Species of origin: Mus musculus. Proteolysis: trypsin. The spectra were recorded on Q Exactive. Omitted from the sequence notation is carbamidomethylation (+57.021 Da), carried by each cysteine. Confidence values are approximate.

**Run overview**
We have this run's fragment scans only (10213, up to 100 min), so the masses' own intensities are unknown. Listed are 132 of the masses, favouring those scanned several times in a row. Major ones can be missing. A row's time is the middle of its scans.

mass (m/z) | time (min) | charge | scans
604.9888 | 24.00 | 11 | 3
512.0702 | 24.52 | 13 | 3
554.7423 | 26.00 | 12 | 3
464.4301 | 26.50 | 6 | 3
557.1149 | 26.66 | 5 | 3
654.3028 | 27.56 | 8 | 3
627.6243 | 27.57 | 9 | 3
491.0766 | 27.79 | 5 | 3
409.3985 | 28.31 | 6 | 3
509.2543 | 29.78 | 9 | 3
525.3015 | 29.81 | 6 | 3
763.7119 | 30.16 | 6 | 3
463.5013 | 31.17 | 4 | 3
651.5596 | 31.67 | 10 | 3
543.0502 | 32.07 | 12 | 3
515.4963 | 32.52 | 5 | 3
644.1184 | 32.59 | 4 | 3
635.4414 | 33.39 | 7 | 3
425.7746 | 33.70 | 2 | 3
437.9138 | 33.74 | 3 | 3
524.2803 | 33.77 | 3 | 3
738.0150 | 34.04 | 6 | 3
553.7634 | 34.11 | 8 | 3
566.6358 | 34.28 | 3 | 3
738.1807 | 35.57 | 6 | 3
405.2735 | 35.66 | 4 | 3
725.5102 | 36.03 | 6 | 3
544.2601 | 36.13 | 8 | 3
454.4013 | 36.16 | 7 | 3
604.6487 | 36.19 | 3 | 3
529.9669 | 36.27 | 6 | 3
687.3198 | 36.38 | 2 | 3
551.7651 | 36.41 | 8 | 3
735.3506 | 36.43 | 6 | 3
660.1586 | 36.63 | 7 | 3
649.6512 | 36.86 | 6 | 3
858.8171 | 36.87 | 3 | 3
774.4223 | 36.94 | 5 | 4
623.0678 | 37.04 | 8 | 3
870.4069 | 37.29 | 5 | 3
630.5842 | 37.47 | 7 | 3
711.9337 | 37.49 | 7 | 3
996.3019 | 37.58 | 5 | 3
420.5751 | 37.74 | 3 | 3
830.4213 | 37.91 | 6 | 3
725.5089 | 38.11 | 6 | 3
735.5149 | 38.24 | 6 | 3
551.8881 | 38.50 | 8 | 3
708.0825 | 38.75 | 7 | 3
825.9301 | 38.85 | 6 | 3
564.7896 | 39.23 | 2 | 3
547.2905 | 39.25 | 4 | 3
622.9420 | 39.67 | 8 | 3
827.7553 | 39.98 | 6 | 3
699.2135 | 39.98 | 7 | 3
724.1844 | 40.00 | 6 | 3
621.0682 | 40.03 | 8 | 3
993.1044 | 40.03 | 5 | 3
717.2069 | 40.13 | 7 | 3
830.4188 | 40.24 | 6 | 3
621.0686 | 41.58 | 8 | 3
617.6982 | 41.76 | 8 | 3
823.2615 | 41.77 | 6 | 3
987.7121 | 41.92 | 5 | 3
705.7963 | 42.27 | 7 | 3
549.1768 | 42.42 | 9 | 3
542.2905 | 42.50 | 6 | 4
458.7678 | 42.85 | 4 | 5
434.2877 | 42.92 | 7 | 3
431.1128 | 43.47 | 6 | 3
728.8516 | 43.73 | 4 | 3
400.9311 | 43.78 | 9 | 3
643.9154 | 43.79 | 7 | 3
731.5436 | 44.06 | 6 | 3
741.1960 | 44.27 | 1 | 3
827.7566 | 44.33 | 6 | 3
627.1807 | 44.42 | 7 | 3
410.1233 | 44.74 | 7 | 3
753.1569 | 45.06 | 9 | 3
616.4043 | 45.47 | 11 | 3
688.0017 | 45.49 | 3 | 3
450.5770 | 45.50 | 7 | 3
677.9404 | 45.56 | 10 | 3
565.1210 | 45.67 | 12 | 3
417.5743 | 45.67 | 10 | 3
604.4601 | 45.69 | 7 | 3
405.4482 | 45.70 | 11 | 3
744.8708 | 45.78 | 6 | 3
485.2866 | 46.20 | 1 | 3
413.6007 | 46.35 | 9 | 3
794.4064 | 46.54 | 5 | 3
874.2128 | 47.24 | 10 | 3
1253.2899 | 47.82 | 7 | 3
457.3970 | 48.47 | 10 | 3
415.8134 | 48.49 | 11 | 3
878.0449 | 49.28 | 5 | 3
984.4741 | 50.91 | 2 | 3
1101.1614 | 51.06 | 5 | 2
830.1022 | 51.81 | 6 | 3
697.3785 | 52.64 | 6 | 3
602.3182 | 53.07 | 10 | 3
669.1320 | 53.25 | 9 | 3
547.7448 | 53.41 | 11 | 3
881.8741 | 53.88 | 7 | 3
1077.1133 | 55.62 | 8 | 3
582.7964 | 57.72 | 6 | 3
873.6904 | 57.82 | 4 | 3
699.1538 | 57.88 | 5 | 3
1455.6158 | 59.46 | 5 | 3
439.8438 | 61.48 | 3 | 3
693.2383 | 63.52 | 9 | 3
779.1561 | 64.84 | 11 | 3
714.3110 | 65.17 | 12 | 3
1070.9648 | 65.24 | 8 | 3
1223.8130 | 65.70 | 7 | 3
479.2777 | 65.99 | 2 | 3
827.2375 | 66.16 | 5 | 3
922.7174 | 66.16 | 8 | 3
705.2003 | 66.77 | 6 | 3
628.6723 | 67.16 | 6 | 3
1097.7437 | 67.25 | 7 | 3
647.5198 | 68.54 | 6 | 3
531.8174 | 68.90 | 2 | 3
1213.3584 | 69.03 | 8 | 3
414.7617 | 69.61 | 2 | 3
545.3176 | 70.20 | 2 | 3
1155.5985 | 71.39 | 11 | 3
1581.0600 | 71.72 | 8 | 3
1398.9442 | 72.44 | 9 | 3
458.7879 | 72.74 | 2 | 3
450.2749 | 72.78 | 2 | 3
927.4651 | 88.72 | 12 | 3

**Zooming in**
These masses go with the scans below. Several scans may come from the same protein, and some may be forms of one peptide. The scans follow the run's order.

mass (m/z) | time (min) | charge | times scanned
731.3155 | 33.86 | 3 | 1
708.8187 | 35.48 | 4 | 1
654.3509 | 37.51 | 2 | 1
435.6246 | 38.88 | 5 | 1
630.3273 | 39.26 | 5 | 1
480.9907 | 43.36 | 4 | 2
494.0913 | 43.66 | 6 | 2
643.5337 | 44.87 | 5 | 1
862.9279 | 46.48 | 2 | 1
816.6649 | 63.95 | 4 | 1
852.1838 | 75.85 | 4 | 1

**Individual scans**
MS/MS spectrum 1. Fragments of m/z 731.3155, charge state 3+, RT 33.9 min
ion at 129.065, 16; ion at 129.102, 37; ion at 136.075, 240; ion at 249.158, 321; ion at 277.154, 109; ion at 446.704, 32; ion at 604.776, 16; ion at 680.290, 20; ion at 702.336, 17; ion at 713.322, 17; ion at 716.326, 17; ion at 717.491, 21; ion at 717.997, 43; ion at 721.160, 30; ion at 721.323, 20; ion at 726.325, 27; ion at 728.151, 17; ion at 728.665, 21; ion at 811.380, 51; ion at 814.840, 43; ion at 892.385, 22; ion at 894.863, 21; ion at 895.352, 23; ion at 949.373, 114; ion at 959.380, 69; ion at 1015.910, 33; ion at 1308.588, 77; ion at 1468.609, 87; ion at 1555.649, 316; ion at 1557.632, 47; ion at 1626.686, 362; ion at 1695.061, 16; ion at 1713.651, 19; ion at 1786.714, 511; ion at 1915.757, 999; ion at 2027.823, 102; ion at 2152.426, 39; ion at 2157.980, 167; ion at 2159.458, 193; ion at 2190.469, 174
Top candidate: YLECASCTSLDQSCERGR
Confidence: 0.65
Not ruled out: other [0.35]
Source protein: Urokinase plasminogen activator surface receptor (Plaur, P35456), if the peptide is right
Peaks accounted for: {"136.075": "Imm-Y", "249.158": "a2", "277.154": "b2", "446.704": "y7 2+", "949.373": "y16-H2O 2+", "1308.588": "y11", "1468.609": "y12", "1555.649": "y13", "1626.686": "y14", "1786.714": "y15", "1915.757": "y16"}

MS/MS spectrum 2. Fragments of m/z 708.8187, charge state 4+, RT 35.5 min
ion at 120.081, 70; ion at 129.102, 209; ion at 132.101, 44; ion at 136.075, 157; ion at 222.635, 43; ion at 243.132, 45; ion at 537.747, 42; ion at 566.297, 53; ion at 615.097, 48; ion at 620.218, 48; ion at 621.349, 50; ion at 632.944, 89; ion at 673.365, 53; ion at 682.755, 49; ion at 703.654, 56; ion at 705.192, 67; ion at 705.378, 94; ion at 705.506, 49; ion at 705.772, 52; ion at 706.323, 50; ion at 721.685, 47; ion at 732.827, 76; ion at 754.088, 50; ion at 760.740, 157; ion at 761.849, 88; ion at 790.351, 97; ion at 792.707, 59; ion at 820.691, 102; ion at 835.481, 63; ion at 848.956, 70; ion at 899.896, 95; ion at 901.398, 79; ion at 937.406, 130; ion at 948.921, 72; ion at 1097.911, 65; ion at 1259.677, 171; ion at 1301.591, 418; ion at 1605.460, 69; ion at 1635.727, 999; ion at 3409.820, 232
Top candidate: GGSFGGRSSGSPYGGGYGSGGGSGGYGSRRF
Confidence: 0.60
Not ruled out: other [0.40]
Source protein: Heterogeneous nuclear ribonucleoprotein A3 (Hnrnpa3, Q8BG05), if the peptide is right
Peaks accounted for: {"120.081": "Imm-F", "136.075": "Imm-Y", "706.323": "b8", "732.827": "y15 2+", "899.896": "y19 2+", "937.406": "b11", "1301.591": "y14", "1635.727": "y18"}

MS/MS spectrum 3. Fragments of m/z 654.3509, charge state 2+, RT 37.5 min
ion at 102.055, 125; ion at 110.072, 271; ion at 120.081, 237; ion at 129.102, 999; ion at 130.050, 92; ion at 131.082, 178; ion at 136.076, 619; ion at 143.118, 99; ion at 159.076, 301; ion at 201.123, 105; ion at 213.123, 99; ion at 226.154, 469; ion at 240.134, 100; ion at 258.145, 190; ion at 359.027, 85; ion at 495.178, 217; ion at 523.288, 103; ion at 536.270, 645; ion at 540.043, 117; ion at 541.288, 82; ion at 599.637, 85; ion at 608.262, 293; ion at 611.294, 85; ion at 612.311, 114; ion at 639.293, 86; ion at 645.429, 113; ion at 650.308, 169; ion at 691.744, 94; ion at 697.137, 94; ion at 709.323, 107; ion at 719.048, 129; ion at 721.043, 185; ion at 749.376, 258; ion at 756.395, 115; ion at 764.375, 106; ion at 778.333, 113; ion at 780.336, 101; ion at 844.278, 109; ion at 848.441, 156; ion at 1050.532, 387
Top candidate: SAVTTVVNPKYE
Confidence: 0.90
Not ruled out: -
Source protein: Integrin beta-1 (Itgb1, P09055)
Peaks accounted for: {"102.055": "Imm-E", "130.050": "y1-H2O", "131.082": "a2", "136.076": "Imm-Y", "159.076": "b2", "240.134": "b3-H2O", "258.145": "b3", "536.270": "y4", "541.288": "b6-H2O", "650.308": "y5", "749.376": "y6", "848.441": "y7", "1050.532": "y9"}

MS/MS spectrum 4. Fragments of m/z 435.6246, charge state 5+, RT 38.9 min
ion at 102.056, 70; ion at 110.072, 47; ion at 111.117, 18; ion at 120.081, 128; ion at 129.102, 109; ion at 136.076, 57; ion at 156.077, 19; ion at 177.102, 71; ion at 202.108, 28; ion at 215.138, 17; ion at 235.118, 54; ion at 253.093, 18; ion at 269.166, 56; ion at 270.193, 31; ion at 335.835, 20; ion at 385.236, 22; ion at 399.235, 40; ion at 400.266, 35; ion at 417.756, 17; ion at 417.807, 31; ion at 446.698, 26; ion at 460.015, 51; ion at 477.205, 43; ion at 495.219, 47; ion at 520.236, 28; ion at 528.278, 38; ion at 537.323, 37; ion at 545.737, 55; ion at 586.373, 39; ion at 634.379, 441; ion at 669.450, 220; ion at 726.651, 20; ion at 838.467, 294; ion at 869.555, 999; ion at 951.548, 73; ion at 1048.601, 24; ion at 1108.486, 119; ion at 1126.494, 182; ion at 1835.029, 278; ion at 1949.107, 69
Top candidate: ELHDPHYFSPIGFPHKRP
Confidence: 0.99
Not ruled out: -
Source protein: Clusterin (Clu, Q06890)
Peaks accounted for: {"102.056": "a1", "110.072": "Imm-H", "120.081": "Imm-F", "136.076": "Imm-Y", "215.138": "a2", "235.118": "int PH", "253.093": "int HD", "269.166": "y4 2+", "400.266": "y3", "446.698": "b7 2+", "477.205": "b4-H2O", "495.219": "b4", "520.236": "b8 2+", "528.278": "y13 3+", "537.323": "y4", "634.379": "y5", "838.467": "y7", "951.548": "y8", "1048.601": "y9", "1108.486": "b9-H2O", "1126.494": "b9"}

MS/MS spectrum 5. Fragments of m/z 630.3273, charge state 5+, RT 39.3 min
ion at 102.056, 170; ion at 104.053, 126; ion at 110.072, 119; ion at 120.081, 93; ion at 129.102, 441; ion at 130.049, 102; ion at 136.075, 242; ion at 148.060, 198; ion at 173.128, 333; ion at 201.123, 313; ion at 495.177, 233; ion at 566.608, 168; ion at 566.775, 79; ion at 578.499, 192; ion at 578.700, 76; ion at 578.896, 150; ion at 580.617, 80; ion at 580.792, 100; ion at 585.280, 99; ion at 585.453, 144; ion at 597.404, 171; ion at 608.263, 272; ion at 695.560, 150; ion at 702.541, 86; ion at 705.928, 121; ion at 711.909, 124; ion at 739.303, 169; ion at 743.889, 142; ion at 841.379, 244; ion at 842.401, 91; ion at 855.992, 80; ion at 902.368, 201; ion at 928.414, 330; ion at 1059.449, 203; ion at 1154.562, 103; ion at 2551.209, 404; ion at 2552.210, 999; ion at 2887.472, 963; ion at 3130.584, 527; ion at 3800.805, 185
Top candidate: RTLLIKTVETRDGQVINETSQHHDDLE
Confidence: 0.60
Not ruled out: other [0.40]
Source protein: Vimentin (Vim, P20152), if the peptide is right
Peaks accounted for: {"102.056": "Imm-E", "110.072": "Imm-H", "130.049": "y1-H2O", "148.060": "y1", "578.896": "y25 5+", "597.404": "b5", "855.992": "b15 2+", "2551.209": "y22", "2552.210": "y22 13C", "2887.472": "b25"}

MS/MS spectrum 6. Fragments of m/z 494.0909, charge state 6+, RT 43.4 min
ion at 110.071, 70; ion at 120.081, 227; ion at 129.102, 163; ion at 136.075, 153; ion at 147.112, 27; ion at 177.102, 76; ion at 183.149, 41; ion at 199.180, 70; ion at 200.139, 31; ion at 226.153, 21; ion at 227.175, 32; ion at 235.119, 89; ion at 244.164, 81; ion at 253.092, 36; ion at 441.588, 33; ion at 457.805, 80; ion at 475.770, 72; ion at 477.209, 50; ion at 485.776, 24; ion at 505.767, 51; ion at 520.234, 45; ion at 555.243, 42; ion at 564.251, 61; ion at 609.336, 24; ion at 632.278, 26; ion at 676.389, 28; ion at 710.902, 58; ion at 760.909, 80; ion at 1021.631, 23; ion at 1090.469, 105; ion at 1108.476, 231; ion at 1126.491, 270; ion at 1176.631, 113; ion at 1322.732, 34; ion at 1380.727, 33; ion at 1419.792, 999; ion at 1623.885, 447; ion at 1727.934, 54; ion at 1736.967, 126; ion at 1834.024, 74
Against scan 4, this peptide measures about 785.42 Da heavier. Recurring here: that scan's b8 2+ and b9. Shifted by that mass: scan 4's y4 to 1322.732 (y10 here), y5 to 1419.792 (y11 here), y7 to 1623.885 (y13 here), y8 to 1736.967 (y14 here), y9 to 1834.024 (y15 here).
Top candidate: ELHDPHYFSPIGFPHKRPHFLYPK
Confidence: 0.90
Not ruled out: -
Source protein: Clusterin (Clu, Q06890)
Peaks accounted for: {"110.071": "Imm-H", "120.081": "Imm-F", "129.102": "y1-H2O", "136.075": "Imm-Y", "147.112": "y1", "226.153": "y2-H2O", "235.119": "int PH", "244.164": "y2", "253.092": "int HD", "441.588": "y10 3+", "477.209": "b4-H2O", "520.234": "b8 2+", "632.278": "int PHYFS", "1108.476": "b9-H2O", "1126.491": "b9", "1322.732": "y10", "1419.792": "y11", "1623.885": "y13", "1736.967": "y14", "1834.024": "y15"}

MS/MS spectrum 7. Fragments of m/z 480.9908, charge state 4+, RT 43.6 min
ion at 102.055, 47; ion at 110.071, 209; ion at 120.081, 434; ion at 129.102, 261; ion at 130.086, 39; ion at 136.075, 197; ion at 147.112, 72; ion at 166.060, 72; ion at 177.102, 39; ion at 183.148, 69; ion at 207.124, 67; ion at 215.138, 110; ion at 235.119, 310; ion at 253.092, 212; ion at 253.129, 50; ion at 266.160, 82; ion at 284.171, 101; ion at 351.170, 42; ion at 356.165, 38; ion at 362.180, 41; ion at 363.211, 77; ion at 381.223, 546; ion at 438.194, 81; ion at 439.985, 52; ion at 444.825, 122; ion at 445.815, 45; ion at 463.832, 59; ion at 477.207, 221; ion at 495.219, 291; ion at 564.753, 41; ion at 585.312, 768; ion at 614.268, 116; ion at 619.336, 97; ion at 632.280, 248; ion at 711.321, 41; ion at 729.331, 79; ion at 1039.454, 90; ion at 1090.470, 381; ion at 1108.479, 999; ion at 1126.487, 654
Compared with scan 4, the neutral mass is about 253.15 Da lighter. The peaks in common include scan 4's b4 and b9. Shifted by that mass: that scan's y3 to 147.112 (y1 here), y4 to 284.171 (y2 here), y5 to 381.223 (y3 here), y7 to 585.312 (y5 here).
Top candidate: ELHDPHYFSPIGFPHK
Confidence: 0.99
Not ruled out: -
Source protein: Clusterin (Clu, Q06890)
Peaks accounted for: {"102.055": "a1", "110.071": "Imm-H", "120.081": "Imm-F", "129.102": "y1-H2O", "130.086": "y1-NH3", "136.075": "Imm-Y", "147.112": "y1", "207.124": "int PH-CO", "215.138": "a2", "235.119": "int PH", "253.092": "int HD", "266.160": "y2-H2O", "284.171": "y2", "356.165": "b6-H2O 2+", "362.180": "b3-H2O", "363.211": "y3-H2O", "381.223": "y3", "477.207": "b4-H2O", "495.219": "b4", "585.312": "y5", "632.280": "int PHYFS", "711.321": "b6-H2O", "729.331": "b6", "1039.454": "b8", "1108.479": "b9-H2O", "1126.487": "b9"}

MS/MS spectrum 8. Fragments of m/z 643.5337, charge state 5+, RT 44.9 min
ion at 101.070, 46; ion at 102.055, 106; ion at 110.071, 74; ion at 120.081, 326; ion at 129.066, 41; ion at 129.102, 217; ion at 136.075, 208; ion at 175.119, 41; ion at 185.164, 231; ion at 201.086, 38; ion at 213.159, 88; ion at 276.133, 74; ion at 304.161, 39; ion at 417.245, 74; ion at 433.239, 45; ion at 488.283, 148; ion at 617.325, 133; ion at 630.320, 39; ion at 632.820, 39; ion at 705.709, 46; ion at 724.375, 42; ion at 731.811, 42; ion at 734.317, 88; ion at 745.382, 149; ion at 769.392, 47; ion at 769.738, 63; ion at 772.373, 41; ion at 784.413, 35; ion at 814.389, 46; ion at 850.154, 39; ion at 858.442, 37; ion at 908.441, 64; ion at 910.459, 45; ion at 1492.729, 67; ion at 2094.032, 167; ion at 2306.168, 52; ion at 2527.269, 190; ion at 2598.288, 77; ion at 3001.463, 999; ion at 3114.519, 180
Top candidate: VLSGEDKSNIKAAWGKIGGHGAEYGAEALER
Confidence: 0.90
Not ruled out: -
Source protein: Alpha globin 1 (Hba-a1, Q91VB8)
Peaks accounted for: {"101.070": "int GA-CO", "102.055": "Imm-E", "110.071": "Imm-H", "129.066": "int GA", "136.075": "Imm-Y", "175.119": "y1", "185.164": "a2", "201.086": "int AE", "213.159": "b2", "304.161": "y2", "417.245": "y3", "488.283": "y4", "617.325": "y5", "724.375": "y21 3+", "745.382": "y7", "769.392": "b23 3+", "908.441": "y8", "1492.729": "y29-NH3 2+", "2306.168": "b23", "3001.463": "y29", "3114.519": "y30"}

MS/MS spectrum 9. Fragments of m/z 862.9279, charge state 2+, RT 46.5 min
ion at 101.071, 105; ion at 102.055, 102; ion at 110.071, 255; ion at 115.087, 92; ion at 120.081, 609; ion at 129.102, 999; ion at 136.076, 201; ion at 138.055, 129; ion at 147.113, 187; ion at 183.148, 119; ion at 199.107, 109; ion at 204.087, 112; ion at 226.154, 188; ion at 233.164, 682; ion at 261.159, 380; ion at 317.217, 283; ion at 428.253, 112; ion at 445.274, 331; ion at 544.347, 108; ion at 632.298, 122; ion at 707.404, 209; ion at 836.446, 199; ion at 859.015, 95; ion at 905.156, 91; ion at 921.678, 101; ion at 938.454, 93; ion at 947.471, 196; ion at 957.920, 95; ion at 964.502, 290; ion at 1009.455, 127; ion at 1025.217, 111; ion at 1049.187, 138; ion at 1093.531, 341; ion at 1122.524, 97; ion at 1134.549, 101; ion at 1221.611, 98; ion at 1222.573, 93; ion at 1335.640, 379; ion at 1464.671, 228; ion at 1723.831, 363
Top candidate: FLENQEQEYVQAVK
Confidence: 0.99
Not ruled out: -
Source protein: Annexin A1 (Anxa1, P10107)
Peaks accounted for: {"101.071": "Imm-Q", "102.055": "Imm-E", "120.081": "Imm-F", "129.102": "y1-H2O", "136.076": "Imm-Y", "147.113": "y1", "233.164": "a2", "261.159": "b2", "317.217": "y3", "428.253": "y4-NH3", "445.274": "y4", "544.347": "y5", "632.298": "b5", "707.404": "y6", "836.446": "y7", "947.471": "y8-NH3", "964.502": "y8", "1093.531": "y9", "1221.611": "y10", "1335.640": "y11", "1464.671": "y12"}

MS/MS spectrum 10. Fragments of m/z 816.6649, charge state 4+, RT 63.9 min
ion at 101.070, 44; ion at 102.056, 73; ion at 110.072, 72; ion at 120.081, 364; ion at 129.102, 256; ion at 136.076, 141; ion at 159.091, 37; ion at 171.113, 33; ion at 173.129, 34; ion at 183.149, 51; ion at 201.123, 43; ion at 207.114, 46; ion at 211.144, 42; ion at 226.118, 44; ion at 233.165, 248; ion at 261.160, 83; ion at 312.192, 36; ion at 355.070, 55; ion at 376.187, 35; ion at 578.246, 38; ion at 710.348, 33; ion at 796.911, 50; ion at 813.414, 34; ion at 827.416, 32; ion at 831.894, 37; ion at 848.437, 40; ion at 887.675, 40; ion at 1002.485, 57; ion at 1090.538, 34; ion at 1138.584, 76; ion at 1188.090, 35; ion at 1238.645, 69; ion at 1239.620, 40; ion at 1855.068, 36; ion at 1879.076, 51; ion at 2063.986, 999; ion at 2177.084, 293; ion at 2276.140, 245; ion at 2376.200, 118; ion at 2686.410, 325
Top candidate: LFDSDPITVVLPEEVSKDNPKFMDTVAEK
Confidence: 0.90
Not ruled out: -
Source protein: Clusterin (Clu, Q06890)
Peaks accounted for: {"102.056": "Imm-E", "120.081": "Imm-F", "129.102": "y1-H2O", "171.113": "int VA", "173.129": "int TV-CO", "183.149": "int PI-CO", "201.123": "int TV", "211.144": "int PI", "233.165": "a2", "261.160": "b2", "312.192": "int PIT", "376.187": "b3", "578.246": "b5", "1138.584": "y20 2+", "1188.090": "y21 2+", "1238.645": "y22 2+", "2063.986": "y18", "2177.084": "y19", "2276.140": "y20", "2686.410": "y24"}

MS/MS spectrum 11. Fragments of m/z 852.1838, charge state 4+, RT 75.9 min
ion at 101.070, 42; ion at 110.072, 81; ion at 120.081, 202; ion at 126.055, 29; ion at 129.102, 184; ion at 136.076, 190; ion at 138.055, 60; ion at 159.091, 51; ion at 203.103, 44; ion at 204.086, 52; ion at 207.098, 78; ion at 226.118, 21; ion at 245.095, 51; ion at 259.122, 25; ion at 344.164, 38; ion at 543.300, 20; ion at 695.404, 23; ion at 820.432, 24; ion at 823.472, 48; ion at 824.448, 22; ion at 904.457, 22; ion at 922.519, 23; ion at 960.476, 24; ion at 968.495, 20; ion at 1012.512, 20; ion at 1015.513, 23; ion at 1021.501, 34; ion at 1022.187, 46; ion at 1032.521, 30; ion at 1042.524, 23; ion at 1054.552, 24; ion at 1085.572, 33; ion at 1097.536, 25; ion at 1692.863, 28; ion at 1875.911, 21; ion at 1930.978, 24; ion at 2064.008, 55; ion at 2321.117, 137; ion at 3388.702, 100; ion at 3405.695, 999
Top candidate: [Acetyl]-AMVSEFLKQARFLENQEQEYVQAVKSYK
Confidence: 0.90
Not ruled out: -
Source protein: Annexin A1 (Anxa1, P10107)
Peaks accounted for: {"101.070": "Imm-Q", "120.081": "Imm-F", "129.102": "y1-H2O", "136.076": "Imm-Y", "245.095": "b2", "344.164": "b3", "543.300": "y9 2+", "695.404": "y6", "823.472": "y7", "904.457": "b22 3+", "922.519": "y8", "1032.521": "b17 2+", "1054.552": "y26 3+", "1692.863": "b14", "2064.008": "b17", "2321.117": "b19", "3405.695": "parent"}

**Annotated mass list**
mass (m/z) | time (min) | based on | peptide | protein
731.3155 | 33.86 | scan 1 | YLECASCTSLDQSCERGR (uncertain) | Plaur, if the peptide is right
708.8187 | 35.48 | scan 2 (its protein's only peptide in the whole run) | GGSFGGRSSGSPYGGGYGSGGGSGGYGSRRF (uncertain) | Hnrnpa3, if the peptide is right (rests on one peptide)
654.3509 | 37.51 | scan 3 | SAVTTVVNPKYE | Itgb1
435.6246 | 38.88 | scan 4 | ELHDPHYFSPIGFPHKRP | Clu
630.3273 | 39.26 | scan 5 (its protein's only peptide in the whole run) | RTLLIKTVETRDGQVINETSQHHDDLE (uncertain) | Vim, if the peptide is right (rests on one peptide)
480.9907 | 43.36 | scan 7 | ELHDPHYFSPIGFPHK | Clu
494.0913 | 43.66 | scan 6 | ELHDPHYFSPIGFPHKRPHFLYPK | Clu
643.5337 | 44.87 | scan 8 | VLSGEDKSNIKAAWGKIGGHGAEYGAEALER | Hba-a1
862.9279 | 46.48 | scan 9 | FLENQEQEYVQAVK | Anxa1
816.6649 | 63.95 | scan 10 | LFDSDPITVVLPEEVSKDNPKFMDTVAEK | Clu
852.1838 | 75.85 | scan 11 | [Acetyl]-AMVSEFLKQARFLENQEQEYVQAVKSYK | Anxa1

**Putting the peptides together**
- Scans 4, 6, 7 and 10: 4 peptides of Clusterin (Clu, Q06890). These scans cover residues 198-221 and 408-436 of its 448 residues.
- Scans 9 and 11: 2 peptides of Annexin A1 (Anxa1, P10107). These scans cover residues 2-29 of its 346 residues.